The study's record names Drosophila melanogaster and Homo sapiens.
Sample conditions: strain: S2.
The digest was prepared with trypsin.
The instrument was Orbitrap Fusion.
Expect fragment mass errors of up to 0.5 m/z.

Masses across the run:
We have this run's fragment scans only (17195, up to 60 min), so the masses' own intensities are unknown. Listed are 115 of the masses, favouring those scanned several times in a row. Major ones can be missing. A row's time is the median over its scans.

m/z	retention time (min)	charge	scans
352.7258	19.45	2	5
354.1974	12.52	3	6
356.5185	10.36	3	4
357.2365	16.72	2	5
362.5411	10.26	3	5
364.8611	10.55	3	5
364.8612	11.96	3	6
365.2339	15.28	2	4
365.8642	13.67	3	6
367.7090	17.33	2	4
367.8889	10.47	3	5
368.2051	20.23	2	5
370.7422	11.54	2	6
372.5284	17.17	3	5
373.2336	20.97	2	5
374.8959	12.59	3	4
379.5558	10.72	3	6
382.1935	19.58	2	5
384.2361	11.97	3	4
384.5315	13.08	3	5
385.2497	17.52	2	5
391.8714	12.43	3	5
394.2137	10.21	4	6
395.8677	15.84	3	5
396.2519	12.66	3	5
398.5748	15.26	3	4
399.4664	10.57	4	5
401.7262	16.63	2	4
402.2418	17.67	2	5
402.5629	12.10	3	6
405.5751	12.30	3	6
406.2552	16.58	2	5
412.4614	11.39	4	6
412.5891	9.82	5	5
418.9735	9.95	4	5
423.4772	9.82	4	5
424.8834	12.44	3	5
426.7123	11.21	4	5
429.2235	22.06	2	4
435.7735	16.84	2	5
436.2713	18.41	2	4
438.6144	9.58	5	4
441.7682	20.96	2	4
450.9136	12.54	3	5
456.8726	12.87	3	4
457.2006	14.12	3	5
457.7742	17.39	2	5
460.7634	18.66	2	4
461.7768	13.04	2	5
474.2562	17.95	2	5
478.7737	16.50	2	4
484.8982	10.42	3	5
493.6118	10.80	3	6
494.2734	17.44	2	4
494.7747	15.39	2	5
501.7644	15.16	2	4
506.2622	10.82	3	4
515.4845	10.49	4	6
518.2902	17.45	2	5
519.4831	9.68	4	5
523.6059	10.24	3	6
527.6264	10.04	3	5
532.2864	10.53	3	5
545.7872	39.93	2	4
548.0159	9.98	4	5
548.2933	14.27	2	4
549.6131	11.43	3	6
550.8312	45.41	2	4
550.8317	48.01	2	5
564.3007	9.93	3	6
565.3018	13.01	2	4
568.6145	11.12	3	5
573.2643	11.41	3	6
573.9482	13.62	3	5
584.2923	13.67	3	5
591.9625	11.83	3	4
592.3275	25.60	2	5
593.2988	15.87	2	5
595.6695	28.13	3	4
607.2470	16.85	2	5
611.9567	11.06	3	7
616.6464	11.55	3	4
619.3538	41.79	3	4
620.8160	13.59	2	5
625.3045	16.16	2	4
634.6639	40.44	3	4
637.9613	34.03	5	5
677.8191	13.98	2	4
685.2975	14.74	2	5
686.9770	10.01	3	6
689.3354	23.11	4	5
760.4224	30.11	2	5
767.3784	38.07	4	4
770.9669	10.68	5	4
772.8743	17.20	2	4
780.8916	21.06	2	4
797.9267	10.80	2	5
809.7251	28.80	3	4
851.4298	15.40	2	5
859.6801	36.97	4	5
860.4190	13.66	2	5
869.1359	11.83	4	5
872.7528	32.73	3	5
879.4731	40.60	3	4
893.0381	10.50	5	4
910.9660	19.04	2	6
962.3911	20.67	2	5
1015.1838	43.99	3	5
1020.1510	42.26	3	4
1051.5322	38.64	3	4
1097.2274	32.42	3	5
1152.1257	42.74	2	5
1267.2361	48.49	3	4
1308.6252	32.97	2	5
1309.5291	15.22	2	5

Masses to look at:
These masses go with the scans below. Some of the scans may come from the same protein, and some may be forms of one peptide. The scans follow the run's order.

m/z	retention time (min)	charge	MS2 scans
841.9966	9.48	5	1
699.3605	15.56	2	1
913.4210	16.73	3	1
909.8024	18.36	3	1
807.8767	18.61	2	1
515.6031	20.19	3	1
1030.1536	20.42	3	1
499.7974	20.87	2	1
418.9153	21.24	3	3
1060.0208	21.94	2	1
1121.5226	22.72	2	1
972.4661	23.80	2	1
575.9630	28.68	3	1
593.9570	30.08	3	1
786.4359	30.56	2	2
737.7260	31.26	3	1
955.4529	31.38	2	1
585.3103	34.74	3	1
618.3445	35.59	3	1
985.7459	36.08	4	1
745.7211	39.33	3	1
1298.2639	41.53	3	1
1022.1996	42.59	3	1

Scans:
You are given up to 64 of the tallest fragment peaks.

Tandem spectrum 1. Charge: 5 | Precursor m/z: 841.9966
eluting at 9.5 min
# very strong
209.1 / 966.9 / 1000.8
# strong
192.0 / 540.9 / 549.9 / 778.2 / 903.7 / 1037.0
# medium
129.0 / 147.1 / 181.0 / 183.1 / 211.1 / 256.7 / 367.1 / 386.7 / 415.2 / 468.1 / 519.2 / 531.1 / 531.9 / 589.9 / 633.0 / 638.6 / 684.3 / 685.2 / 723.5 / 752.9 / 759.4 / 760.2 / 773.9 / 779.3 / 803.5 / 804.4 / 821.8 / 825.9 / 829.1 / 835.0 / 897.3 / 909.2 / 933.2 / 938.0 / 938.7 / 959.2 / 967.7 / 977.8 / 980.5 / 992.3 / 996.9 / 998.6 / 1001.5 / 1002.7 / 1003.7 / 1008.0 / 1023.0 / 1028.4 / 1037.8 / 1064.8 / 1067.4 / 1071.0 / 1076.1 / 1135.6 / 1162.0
First choice: AHPHTHGATSTPISSPGNDAHQSPTAEHPNQQQQQQQQK - 90%
Fragment ions: y_1 147.1, a_2 181.0, b_2 209.1, y_4 531.1, b_11^2+ 549.9, y_25^3+ 938.0, y_26^3+ 966.9, y_28^3+ 1037.0, y_19^2+ 1135.6

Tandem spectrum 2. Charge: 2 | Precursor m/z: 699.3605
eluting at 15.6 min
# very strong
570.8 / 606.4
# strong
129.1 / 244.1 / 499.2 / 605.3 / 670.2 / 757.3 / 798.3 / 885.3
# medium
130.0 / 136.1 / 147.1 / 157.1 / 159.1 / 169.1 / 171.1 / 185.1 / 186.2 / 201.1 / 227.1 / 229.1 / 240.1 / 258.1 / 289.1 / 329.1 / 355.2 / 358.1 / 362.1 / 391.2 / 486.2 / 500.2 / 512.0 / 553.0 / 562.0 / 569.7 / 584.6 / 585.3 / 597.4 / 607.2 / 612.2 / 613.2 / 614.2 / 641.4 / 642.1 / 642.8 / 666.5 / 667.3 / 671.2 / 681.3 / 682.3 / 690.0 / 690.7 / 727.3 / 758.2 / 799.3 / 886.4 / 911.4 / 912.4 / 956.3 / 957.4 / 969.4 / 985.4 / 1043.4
First choice: LGSPSAQSGNPLGGR - 99%
Fragment ions: b_2 171.1, b_3-H2O 240.1, b_3 258.1, y_3 289.1, b_4 355.2, y_5 499.2, y_5 M+1 500.2, y_12^2+ 570.8, y_13-H2O^2+ 605.3, y_13^2+ 614.2, b_7 641.4, y_14^2+ 642.8, y_7 670.2, y_7 M+1 671.2, y_8 757.3, y_8 M+1 758.2, y_9 885.3, y_9 M+1 886.4, y_10 956.3, y_10 M+1 957.4, y_11 1043.4

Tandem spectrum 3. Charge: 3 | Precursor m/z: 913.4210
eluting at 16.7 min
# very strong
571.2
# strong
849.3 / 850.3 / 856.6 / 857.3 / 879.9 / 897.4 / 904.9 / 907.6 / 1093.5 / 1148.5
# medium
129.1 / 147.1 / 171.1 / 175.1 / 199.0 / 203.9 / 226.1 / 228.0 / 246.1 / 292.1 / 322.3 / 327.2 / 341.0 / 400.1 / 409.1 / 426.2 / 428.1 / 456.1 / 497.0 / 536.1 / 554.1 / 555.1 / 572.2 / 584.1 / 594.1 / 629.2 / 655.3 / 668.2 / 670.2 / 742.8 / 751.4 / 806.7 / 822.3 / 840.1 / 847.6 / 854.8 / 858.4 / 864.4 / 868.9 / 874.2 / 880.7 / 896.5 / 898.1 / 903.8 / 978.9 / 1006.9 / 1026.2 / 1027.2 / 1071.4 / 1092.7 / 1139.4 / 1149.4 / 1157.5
First choice: TPQVQGDGDQPDQDADTDGKVPEVAR - 99%
Fragment ions: a_2 171.1, y_1 175.1, b_2 199.0, y_2-H2O 228.0, y_2 246.1, b_3 or y_3-H2O 327.2, b_4-NH3 409.1, b_4 426.2, y_4-H2O 456.1, y_5 571.2, y_5 M+1 572.2, b_6-NH3 or y_11^2+ 594.1, y_6 670.2, y_16^2+ 857.3, y_25^3+ 879.9, precursor-H2O^3+ 907.6, y_18^2+ 978.9, y_19^2+ 1006.9, y_10 1071.4, y_21^2+ 1093.5, y_22^2+ 1157.5

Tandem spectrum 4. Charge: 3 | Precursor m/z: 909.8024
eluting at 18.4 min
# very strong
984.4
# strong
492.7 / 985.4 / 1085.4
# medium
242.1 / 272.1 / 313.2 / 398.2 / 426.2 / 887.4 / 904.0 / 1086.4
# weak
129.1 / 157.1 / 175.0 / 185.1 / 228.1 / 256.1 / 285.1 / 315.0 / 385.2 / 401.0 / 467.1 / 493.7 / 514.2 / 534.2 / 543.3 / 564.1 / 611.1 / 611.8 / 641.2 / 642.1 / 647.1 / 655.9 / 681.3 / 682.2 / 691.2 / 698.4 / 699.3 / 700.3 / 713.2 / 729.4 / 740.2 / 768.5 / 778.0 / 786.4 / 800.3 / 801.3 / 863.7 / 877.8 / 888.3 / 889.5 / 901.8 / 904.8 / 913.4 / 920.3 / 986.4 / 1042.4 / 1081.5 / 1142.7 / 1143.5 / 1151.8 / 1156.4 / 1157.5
First choice: ALGAISNASKPASAASSSATPSASQELPR - 99%
Fragment ions: y_1 175.0, b_2 185.1, b_3 242.1, y_2 272.1, b_4 313.2, y_3 385.2, a_5 398.2, b_5 426.2, y_9^2+ 492.7, y_4 514.2, y_10^2+ 543.3, b_15^2+ 655.9, b_8-NH3 681.3, b_8-NH3 M+1 682.2, b_8 698.4, y_6 729.4, b_18^2+ 786.4, y_8 887.4, y_8 M+1 888.3, precursor-H2O^3+ 904.0, b_10 913.4, y_9 984.4, y_9 M+1 985.4, b_12 1081.5, y_10 1085.4, y_10 M+1 1086.4, y_24^2+ 1151.8, y_11 1156.4, y_11 M+1 1157.5

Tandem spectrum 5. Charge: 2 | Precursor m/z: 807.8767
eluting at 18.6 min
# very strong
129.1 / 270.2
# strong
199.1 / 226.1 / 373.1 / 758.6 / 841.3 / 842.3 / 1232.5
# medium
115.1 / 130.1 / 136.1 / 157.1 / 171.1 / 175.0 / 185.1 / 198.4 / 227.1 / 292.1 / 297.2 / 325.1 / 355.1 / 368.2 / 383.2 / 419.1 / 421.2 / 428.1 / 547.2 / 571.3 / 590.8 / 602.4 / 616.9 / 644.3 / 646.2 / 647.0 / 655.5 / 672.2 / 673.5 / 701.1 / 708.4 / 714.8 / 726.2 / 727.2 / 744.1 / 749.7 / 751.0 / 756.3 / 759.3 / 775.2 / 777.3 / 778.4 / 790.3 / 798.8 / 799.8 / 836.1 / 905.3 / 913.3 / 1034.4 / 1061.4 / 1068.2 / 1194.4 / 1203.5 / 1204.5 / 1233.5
First choice: YKEC[+57.0215]EQMVQMLR - 99%
Fragment ions: y_1-H2O 157.1, y_1 175.0, y_2-H2O 270.2, b_2 292.1, y_3 419.1, b_3 421.2, y_4 547.2, y_5 646.2, y_11^2+ 726.2, y_6 777.3, y_6 M+1 778.4, precursor-H2O^2+ 798.8, y_7 905.3, y_8 1034.4, y_9 1194.4

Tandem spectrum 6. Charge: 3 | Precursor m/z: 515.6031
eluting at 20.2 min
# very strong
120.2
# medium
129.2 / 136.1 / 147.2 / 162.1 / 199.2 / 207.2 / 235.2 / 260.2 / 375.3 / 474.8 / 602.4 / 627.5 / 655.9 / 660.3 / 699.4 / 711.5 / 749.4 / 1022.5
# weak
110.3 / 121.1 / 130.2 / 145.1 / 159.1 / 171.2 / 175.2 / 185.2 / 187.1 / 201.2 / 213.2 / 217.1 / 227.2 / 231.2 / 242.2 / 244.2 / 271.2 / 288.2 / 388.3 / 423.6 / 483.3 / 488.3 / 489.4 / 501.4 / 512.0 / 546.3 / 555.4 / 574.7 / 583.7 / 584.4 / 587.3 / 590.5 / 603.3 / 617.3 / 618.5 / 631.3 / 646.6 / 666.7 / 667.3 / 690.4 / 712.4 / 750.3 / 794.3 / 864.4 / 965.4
First choice: none found

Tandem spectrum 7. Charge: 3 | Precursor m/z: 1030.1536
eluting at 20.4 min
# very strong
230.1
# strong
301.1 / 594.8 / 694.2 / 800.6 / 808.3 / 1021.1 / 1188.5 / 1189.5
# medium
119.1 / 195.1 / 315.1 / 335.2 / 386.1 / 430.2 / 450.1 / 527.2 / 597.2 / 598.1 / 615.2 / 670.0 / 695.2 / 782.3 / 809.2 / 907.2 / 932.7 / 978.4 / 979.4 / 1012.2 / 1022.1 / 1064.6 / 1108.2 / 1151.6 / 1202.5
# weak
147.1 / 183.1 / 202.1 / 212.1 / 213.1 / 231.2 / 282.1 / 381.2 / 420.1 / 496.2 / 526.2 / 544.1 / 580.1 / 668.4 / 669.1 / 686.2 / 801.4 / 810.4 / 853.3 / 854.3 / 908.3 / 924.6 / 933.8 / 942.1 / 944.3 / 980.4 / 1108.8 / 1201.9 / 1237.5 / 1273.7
First choice: TQAENAATSSSPGHQSTSSAPIAVNPFDSTK - 99%
Fragment ions: y_1 147.1, a_2 202.1, b_2 230.1, b_3 301.1, y_3 335.2, b_4 430.2, y_4 450.1, b_5-H2O 526.2, b_5-NH3 527.2, b_5 544.1, y_5-NH3 580.1, y_11^2+ 594.8, y_5 597.2, b_6-NH3 598.1, b_6 615.2, b_7 686.2, y_6 694.2, y_6 M+1 695.2, y_7 808.3, y_7 M+1 809.2, b_10-NH3 or y_18^2+ 944.3, y_9 978.4, y_9 M+1 979.4, y_20^2+ 1021.1, y_21^2+ 1064.6, y_22^2+ 1108.2, y_23^2+ 1151.6, y_11 1188.5, y_11 M+1 1189.5, y_24^2+ 1201.9

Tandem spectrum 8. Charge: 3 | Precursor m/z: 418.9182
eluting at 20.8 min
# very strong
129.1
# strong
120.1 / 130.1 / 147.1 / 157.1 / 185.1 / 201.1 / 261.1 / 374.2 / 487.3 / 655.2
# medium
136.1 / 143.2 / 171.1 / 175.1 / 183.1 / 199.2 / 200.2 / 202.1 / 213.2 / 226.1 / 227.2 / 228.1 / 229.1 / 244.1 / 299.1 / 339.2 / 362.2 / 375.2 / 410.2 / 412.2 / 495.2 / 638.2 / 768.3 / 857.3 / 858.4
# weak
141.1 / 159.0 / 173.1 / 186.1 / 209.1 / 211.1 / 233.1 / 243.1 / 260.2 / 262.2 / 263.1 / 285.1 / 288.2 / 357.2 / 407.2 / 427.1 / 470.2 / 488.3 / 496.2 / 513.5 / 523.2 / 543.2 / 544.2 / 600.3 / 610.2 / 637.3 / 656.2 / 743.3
First choice: DLKPSNLLLNK - 99%
Fragment ions: y_1-H2O 129.1, y_1 147.1, a_2 201.1, b_2-H2O 211.1, y_2-H2O 243.1, y_2-NH3 or y_4^2+ 244.1, y_2 261.1, b_3-H2O 339.2, b_3 357.2, y_3 374.2, y_3 M+1 375.2, y_4-NH3 470.2, y_4 487.3, y_4 M+1 488.3, b_5-H2O 523.2, y_5 600.3, b_6-H2O 637.3, b_6 655.2, b_6 M+1 656.2, b_7 768.3

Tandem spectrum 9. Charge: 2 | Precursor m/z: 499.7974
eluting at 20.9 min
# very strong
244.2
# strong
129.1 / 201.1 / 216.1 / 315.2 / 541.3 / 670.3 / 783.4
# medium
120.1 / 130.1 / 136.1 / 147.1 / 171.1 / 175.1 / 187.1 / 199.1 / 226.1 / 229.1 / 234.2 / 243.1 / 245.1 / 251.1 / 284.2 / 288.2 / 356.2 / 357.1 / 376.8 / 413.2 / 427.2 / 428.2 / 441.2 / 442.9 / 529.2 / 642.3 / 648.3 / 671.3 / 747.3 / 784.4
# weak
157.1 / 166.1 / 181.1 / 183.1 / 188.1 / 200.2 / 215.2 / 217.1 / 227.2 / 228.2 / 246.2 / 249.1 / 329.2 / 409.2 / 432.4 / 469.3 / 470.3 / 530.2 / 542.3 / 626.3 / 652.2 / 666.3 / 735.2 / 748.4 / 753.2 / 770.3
First choice: TNLELLAPK - 99%
Fragment ions: y_1-H2O 129.1, y_1 147.1, b_2-NH3 199.1, b_2 216.1, y_2-H2O 226.1, y_2 244.2, y_3 315.2, b_3 329.2, y_4 428.2, b_4-NH3 441.2, y_5 541.3, y_5 M+1 542.3, y_6-H2O 652.2, b_6-H2O 666.3, y_6 670.3, y_6 M+1 671.3, y_7 783.4, y_7 M+1 784.4

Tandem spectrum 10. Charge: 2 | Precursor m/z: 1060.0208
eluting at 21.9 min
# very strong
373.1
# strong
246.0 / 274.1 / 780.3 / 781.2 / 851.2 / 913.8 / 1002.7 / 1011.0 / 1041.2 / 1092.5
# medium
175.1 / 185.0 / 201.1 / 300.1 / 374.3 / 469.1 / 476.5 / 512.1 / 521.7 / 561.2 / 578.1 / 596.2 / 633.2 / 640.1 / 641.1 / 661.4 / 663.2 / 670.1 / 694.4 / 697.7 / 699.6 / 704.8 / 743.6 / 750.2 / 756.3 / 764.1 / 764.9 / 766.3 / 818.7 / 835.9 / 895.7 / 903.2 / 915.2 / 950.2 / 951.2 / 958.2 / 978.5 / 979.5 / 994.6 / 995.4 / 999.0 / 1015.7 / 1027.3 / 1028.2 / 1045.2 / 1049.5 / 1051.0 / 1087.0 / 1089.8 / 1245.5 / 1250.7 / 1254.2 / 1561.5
First choice: C[+57.0215]LVVSPDGNQVVSGSSDGTIK - 90%
Fragment ions: a_2 246.0, b_2 274.1, b_3 373.1, y_8 764.1, y_16^2+ 781.2, y_9 851.2, y_10 950.2, y_11 1049.5, precursor-H2O^2+ 1051.0

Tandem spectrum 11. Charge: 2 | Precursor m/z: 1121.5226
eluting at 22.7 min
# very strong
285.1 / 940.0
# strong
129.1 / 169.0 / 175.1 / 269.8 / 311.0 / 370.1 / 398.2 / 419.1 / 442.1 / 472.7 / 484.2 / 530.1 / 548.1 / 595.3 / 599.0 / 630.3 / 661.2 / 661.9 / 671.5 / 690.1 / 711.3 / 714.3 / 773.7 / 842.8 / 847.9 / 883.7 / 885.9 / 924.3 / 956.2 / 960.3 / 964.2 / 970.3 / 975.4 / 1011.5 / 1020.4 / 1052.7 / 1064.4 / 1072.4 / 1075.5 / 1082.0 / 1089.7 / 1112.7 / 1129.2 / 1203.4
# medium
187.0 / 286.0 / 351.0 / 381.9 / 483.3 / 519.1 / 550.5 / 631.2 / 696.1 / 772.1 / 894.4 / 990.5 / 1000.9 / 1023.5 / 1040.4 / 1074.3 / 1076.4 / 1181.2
First choice: SDDTEIQLHQDGSWSTPGLR - 99%
Fragment ions: y_1 175.1, b_4 419.1, y_4 442.1, b_5-H2O 530.1, b_5 548.1, y_6 630.3, b_6 661.2, b_7-NH3 772.1, y_15^2+ 847.9, y_9 960.3, y_18^2+ 1020.4, y_10 1075.5, y_10 M+1 1076.4, precursor-H2O^2+ 1112.7, y_11 1203.4

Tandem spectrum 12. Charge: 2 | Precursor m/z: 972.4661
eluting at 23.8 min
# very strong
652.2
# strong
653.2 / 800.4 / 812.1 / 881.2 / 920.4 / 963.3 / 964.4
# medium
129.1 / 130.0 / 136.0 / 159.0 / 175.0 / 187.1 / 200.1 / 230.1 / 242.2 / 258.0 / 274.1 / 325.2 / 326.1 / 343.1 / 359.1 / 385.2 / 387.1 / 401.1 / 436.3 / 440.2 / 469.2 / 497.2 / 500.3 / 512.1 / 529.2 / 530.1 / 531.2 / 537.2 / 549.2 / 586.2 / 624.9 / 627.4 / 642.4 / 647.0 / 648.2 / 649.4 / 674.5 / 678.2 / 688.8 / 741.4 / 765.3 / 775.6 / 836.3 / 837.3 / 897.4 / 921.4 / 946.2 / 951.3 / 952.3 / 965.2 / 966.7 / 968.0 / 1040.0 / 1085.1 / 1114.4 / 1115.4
First choice: QASMELGLYDAIPENHR - 99%
Fragment ions: imm. Y 136.0, y_1 175.0, b_2 200.1, b_4-NH3 401.1, b_5-H2O 529.2, b_5-NH3 530.1, y_4-H2O 537.2, y_5 652.2, y_5 M+1 653.2, y_6 765.3, y_7 836.3, y_7 M+1 837.3, y_8 951.3, y_8 M+1 952.3, precursor-H2O^2+ 963.3, precursor-NH3^2+ 964.4, y_9 1114.4, y_9 M+1 1115.4

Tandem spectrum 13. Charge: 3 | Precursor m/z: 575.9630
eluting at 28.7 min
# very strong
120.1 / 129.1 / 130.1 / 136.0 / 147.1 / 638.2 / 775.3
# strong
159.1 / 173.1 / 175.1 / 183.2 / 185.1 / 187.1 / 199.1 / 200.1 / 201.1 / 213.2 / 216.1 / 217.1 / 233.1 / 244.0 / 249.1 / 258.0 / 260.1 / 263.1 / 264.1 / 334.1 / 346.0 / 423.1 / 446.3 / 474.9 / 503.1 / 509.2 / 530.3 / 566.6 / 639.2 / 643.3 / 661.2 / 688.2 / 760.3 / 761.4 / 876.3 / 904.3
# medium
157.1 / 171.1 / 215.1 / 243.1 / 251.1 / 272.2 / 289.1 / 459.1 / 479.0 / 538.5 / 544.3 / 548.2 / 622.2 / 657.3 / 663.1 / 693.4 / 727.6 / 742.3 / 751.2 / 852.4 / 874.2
First choice: EFRDIVNTISQFEK - 99%
Fragment ions: imm. F 120.1, y_1 147.1, b_3^2+ 217.1, a_2 249.1, y_3 423.1, b_4 548.2, y_5 638.2, b_5 661.2, b_6-H2O 742.3, y_6 751.2, b_6 760.3, y_7 852.4

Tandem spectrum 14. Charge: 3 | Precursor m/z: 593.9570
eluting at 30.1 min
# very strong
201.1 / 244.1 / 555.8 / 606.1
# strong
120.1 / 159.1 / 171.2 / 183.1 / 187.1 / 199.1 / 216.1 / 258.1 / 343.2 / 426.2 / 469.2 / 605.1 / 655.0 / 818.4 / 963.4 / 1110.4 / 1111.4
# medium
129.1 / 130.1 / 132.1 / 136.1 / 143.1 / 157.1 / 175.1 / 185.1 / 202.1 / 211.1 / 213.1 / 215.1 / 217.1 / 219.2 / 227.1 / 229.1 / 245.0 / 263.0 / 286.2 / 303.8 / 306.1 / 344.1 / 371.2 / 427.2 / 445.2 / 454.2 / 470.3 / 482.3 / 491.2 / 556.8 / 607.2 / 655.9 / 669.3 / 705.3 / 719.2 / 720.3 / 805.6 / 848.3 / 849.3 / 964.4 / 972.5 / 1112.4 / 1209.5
First choice: EVGWVVFDEIHYMR - 99%
Fragment ions: imm. F 120.1, imm. Y 136.1, imm. W 159.1, y_1 175.1, a_2 201.1, b_2 229.1, a_3 258.1, b_5^2+ or b_3 286.2, y_4^2+ 303.8, y_2 306.1, b_4-H2O 454.2, y_3 469.2, y_3 M+1 470.3, y_7^2+ 482.3, y_8^2+ 555.8, y_9^2+ 605.1, y_4 606.1, y_4 M+1 607.2, y_10^2+ 655.0, y_5 719.2, y_5 M+1 720.3, y_6 848.3, y_6 M+1 849.3, y_7 963.4, y_7 M+1 964.4, y_8 1110.4, y_8 M+1 1111.4, y_9 1209.5

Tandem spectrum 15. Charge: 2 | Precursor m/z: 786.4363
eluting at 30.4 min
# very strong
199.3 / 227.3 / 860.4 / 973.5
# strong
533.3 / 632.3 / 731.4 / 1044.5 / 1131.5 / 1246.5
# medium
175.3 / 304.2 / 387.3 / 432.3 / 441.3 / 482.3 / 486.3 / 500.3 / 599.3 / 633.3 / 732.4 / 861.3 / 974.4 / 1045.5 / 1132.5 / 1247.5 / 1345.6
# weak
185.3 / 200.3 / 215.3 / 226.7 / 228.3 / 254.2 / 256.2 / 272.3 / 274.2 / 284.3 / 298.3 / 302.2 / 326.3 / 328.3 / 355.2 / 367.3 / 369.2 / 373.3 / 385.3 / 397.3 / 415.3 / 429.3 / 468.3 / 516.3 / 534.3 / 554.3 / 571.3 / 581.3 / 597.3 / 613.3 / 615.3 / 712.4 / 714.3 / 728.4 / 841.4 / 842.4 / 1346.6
First choice: LLVDSALEVVTQER - 99%
Fragment ions: y_1 175.3, a_2 199.3, b_2 227.3, a_3 298.3, y_2 304.2, b_3 326.3, y_3-NH3 415.3, y_3 432.3, b_4 441.3, a_5 500.3, y_4-NH3 516.3, y_4 533.3, y_4 M+1 534.3, a_6 571.3, b_6-H2O 581.3, b_6 599.3, y_5 632.3, y_5 M+1 633.3, b_7 712.4, y_6-NH3 714.3, y_6 731.4, y_6 M+1 732.4, b_8 841.4, y_7-H2O 842.4, y_7 860.4, y_7 M+1 861.3, y_8 973.5, y_8 M+1 974.4, y_9 1044.5, y_9 M+1 1045.5, y_10 1131.5, y_10 M+1 1132.5, y_11 1246.5, y_11 M+1 1247.5, y_12 1345.6, y_12 M+1 1346.6

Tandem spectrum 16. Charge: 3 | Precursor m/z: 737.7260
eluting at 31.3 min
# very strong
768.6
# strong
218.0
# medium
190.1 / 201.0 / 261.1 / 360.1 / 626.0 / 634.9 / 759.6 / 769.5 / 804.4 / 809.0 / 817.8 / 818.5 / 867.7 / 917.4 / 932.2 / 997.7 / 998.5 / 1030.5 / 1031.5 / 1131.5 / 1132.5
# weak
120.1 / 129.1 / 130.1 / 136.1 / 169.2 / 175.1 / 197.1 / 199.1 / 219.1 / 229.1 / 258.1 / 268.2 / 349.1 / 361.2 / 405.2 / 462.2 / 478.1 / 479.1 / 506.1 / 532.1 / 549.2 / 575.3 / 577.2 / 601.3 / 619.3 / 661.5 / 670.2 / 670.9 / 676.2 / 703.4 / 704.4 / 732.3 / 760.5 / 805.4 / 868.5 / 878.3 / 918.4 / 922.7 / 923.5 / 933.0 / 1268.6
First choice: GC[+57.0215]MEVVPVAHTLITQISSIR - 99%
Fragment ions: y_1 175.1, b_2 218.0, b_3 349.1, y_4 462.2, b_4 478.1, y_5 575.3, b_5 577.2, y_11-H2O^2+ 626.0, y_11^2+ 634.9, y_12-H2O^2+ 661.5, y_12^2+ 670.2, b_6 676.2, y_6 703.4, y_14-H2O^2+ 759.6, y_14^2+ 768.6, y_7 804.4, y_7 M+1 805.4, y_15-H2O^2+ 809.0, y_15^2+ 817.8, y_16^2+ 867.7, y_8 917.4, y_8 M+1 918.4, y_17-NH3^2+ or y_17-H2O^2+ 923.5, y_17^2+ 932.2, y_18^2+ 997.7, y_9 1030.5, y_9 M+1 1031.5, y_10 1131.5, y_10 M+1 1132.5, y_11 1268.6

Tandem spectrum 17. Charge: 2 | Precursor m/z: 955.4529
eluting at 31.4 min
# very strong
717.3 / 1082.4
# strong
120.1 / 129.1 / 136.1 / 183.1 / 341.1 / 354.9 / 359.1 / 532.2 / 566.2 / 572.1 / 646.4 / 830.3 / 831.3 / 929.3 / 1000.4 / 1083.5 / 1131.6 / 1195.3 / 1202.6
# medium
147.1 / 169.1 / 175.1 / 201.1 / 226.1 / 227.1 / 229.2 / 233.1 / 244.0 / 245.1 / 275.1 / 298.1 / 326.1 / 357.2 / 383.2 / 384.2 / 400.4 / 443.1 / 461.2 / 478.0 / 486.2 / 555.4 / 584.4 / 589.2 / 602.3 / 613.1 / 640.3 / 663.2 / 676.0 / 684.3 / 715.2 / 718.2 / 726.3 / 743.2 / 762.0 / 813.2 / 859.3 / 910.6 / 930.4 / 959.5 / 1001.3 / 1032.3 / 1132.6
First choice: EDNFTTAMAVLANAGEAGK - 99%
Fragment ions: imm. F 120.1, y_1-H2O 129.1, y_1 147.1, b_2-H2O 227.1, y_3 275.1, b_3-H2O 341.1, b_3 359.1, y_5-H2O 443.1, y_5 461.2, y_6 532.2, y_12^2+ 566.2, b_5-H2O 589.2, y_7 646.4, y_8 717.3, y_8 M+1 718.2, y_9 830.3, y_9 M+1 831.3, y_10 929.3, y_10 M+1 930.4, y_11 1000.4, y_11 M+1 1001.3, y_12 1131.6, y_12 M+1 1132.6, y_13 1202.6

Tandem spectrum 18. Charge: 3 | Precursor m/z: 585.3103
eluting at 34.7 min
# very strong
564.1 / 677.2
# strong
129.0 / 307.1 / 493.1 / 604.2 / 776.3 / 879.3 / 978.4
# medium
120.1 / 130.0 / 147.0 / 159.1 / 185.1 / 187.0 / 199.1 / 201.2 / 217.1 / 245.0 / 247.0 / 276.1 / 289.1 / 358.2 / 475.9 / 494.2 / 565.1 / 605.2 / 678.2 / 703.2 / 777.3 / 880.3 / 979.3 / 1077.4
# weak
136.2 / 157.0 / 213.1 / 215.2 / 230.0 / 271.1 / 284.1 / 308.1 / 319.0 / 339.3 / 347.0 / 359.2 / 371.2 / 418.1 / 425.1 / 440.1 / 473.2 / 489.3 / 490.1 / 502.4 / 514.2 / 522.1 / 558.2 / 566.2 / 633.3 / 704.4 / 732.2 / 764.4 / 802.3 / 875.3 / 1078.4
First choice: FKPFLMDVVLAWC[+57.0215]K - 99%
Fragment ions: y_1-H2O 129.0, y_1 147.0, imm. W 159.1, b_3^2+ 187.0, y_3^2+ 247.0, b_2 276.1, y_2-H2O 289.1, y_2 307.1, y_5^2+ 339.3, b_7^2+ 440.1, y_3 493.1, y_3 M+1 494.2, y_4 564.1, y_4 M+1 565.1, b_5 633.3, y_5 677.2, y_5 M+1 678.2, b_6 764.4, y_6 776.3, y_6 M+1 777.3, y_7 875.3, b_7 879.3, b_7 M+1 880.3, b_8 978.4, b_8 M+1 979.3, b_9 1077.4, b_9 M+1 1078.4

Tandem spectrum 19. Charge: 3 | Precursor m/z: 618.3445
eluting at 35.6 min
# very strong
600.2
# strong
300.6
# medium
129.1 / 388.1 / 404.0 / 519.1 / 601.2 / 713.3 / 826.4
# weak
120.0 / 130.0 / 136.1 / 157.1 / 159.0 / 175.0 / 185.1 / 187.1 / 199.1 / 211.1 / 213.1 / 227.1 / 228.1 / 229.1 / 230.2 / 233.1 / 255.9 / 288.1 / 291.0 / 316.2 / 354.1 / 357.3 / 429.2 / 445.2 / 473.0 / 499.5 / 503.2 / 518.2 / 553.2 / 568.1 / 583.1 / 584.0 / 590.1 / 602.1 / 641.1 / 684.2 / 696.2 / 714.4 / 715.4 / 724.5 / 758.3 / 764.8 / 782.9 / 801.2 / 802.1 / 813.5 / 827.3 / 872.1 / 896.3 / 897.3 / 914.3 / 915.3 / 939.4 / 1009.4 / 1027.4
First choice: GVVWEETLILLPDNVR - 99%
Fragment ions: a_2 129.1, imm. W 159.0, y_1 175.0, y_5^2+ 300.6, y_3 388.1, y_4 503.2, b_5-H2O 553.2, y_5 600.2, y_5 M+1 601.2, y_6 713.3, y_6 M+1 714.4, b_7 801.2, y_7 826.4, y_7 M+1 827.3, b_8-H2O 896.3, b_8-H2O M+1 897.3, b_8 914.3, b_8 M+1 915.3, y_8 939.4, b_9 1027.4

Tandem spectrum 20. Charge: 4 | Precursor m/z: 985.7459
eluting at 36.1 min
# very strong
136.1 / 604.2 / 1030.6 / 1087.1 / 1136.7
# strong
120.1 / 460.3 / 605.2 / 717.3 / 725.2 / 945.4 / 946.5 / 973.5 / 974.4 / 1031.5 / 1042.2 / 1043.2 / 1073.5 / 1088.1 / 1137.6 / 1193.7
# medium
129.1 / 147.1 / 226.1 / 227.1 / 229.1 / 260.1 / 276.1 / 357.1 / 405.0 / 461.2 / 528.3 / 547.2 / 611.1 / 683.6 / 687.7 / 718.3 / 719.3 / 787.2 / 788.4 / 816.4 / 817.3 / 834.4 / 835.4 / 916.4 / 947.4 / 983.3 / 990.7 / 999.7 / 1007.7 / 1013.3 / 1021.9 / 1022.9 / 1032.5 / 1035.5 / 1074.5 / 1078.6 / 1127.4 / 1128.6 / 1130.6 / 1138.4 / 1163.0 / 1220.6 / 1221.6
First choice: KPTWNC[+57.0215]PVC[+57.0215]DKPAIYDNLVIDGYFQEVLGSSLLK - 99%
Fragment ions: imm. F 120.1, y_1-H2O 129.1, imm. Y 136.1, y_1 147.1, b_2 226.1, y_2 260.1, y_4 460.3, y_5 547.2, y_6 604.2, y_6 M+1 605.2, y_7 717.3, y_7 M+1 718.3, b_18^3+ 725.2, b_6 787.2, y_8 816.4, y_8 M+1 817.3, b_14^2+ 834.4, b_15^2+ 916.4, y_9 945.4, y_9 M+1 946.5, b_16^2+ 973.5, b_8 983.3, b_17^2+ 1030.6, b_26^3+ 1042.2, y_10 1073.5, y_10 M+1 1074.5, b_18^2+ 1087.1, b_19^2+ 1136.7, y_21^2+ 1193.7, y_11 1220.6

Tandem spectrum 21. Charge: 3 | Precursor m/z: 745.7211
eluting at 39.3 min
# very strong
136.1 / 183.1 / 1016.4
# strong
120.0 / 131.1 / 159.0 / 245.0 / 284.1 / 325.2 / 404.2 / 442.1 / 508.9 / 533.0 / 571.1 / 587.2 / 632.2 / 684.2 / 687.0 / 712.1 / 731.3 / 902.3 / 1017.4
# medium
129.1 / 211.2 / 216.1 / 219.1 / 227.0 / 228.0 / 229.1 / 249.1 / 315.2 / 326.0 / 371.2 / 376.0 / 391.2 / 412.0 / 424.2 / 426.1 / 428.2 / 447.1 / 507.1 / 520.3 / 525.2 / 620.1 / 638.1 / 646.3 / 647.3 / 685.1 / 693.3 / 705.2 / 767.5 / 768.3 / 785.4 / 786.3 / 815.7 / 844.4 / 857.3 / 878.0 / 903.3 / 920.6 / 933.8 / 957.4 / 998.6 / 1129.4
First choice: SAPLNTVLFYINSMLEASHK - 99%
Fragment ions: imm. F 120.0, a_2 131.1, imm. Y 136.1, b_2 159.0, a_3 228.0, y_2 284.1, y_3 371.2, y_4 442.1, y_9^2+ 508.9, y_5 571.1, y_6 684.2, y_6 M+1 685.1, y_18^3+ 693.3, b_14-H2O^2+ 767.5, y_8 902.3, y_8 M+1 903.3, y_16^2+ 933.8, y_9 1016.4, y_9 M+1 1017.4, y_10 1129.4

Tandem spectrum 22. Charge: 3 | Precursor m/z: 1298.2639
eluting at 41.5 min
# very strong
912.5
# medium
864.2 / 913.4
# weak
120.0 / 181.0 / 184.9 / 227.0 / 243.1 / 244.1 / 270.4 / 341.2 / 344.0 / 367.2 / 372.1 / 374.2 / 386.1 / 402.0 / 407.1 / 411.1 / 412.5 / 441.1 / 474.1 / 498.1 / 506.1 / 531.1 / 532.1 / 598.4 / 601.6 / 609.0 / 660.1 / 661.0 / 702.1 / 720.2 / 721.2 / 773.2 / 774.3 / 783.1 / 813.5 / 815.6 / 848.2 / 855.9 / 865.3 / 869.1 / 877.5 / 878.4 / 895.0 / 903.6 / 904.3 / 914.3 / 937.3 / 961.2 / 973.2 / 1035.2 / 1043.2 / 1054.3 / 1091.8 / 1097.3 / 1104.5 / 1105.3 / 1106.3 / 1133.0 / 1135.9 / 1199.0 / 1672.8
First choice: [+42.0106]-MDIEELFDC[+57.0215]FDEVTPSVPPPALNQEEKPSGSSASK - 90%
Fragment ions: imm. F 120.0, b_3 402.0, b_4 531.1, b_5 660.1, b_5 M+1 661.0, y_8 720.2, y_8 M+1 721.2, b_6 773.2, b_6 M+1 774.3, y_16^2+ 815.6, y_17^2+ 864.2, y_18^2+ 912.5, y_22^2+ 1104.5

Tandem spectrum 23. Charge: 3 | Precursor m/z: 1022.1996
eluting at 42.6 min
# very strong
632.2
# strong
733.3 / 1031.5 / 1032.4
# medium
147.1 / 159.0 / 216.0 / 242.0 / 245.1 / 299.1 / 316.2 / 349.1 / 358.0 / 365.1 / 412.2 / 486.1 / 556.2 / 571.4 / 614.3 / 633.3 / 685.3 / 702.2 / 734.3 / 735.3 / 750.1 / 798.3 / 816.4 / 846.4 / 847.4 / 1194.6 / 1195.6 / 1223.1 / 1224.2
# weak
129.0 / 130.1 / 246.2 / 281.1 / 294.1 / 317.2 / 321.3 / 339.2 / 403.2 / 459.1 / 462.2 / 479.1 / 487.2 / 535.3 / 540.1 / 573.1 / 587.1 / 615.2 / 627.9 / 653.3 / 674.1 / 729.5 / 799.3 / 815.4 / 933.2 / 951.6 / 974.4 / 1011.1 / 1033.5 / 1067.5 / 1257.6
First choice: NTTLGNTLQESLDELIQYGQITPGLAFK - 99%
Fragment ions: y_1-H2O 129.0, y_1-NH3 130.1, y_1 147.1, b_2 216.0, y_2 294.1, b_3-H2O 299.1, y_3 365.1, b_4-H2O 412.2, a_5 459.1, b_5 487.2, y_5 535.3, y_6-H2O 614.3, y_6 632.2, y_6 M+1 633.3, b_7-NH3 685.3, b_7 702.2, y_7 733.3, y_7 M+1 734.3, b_8-NH3 798.3, b_8-NH3 M+1 799.3, b_8 815.4, y_8 846.4, y_8 M+1 847.4, y_9 974.4, y_10 1031.5, y_10 M+1 1032.4, y_11 1194.6

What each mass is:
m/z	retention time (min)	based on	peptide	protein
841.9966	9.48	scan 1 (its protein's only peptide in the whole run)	AHPHTHGATSTPISSPGNDAHQSPTAEHPNQQQQQQQQK	Uncharacterized protein, isoform C (A8DY97) (rests on one peptide)
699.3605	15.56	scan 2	LGSPSAQSGNPLGGR	EMSY
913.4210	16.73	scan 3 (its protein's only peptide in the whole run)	TPQVQGDGDQPDQDADTDGKVPEVAR	LP01149p (Q9VWF0) (rests on one peptide)
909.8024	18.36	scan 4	ALGAISNASKPASAASSSATPSASQELPR	mip120
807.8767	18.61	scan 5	YKEC[+57.0215]EQMVQMLR	Su(var)2-10
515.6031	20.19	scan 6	unassigned	-
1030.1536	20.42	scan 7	TQAENAATSSSPGHQSTSSAPIAVNPFDSTK	Su(var)2-10
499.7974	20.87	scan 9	TNLELLAPK	Su(var)2-10
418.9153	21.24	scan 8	DLKPSNLLLNK	rl
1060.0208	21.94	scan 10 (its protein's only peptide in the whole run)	C[+57.0215]LVVSPDGNQVVSGSSDGTIK	Uaf1 (rests on one peptide)
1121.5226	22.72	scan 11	SDDTEIQLHQDGSWSTPGLR	Su(var)2-10
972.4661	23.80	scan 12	QASMELGLYDAIPENHR	gag
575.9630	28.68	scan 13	EFRDIVNTISQFEK	Mtr4
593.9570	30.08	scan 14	EVGWVVFDEIHYMR	Mtr4
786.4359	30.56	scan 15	LLVDSALEVVTQER	gag
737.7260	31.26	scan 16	GC[+57.0215]MEVVPVAHTLITQISSIR	Mtr4
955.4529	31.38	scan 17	EDNFTTAMAVLANAGEAGK	Mtr4
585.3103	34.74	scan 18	FKPFLMDVVLAWC[+57.0215]K	Mtr4
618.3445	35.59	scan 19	GVVWEETLILLPDNVR	Mtr4
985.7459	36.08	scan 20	KPTWNC[+57.0215]PVC[+57.0215]DKPAIYDNLVIDGYFQEVLGSSLLK	Su(var)2-10
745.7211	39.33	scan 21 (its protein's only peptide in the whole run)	SAPLNTVLFYINSMLEASHK	Sas-6 (rests on one peptide)
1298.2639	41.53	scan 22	[+42.0106]-MDIEELFDC[+57.0215]FDEVTPSVPPPALNQEEKPSGSSASK	Mtr4
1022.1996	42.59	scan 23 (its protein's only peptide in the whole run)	NTTLGNTLQESLDELIQYGQITPGLAFK	TfIIA-S (rests on one peptide)

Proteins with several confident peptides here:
- Scans 5, 7, 9, 11 and 20: 5 peptides of Suppressor of variegation 2-10, isoform I (Su(var)2-10, A1Z7P5). These scans cover residues 11-53, 85-93 and 406-459 of its 640 residues.
- Scans 12 and 15: 2 peptides of Gag protein (gag, O96739). These scans cover residues 70-83 and 187-203 of its 347 residues.
- Scans 13, 14, 16, 17, 18, 19 and 22: 7 peptides of RNA helicase (Mtr4, Q9Y134). These scans cover residues 1-35, 257-270, 275-290, 352-370, 737-756, 802-815 and 975-988 of its 1055 residues.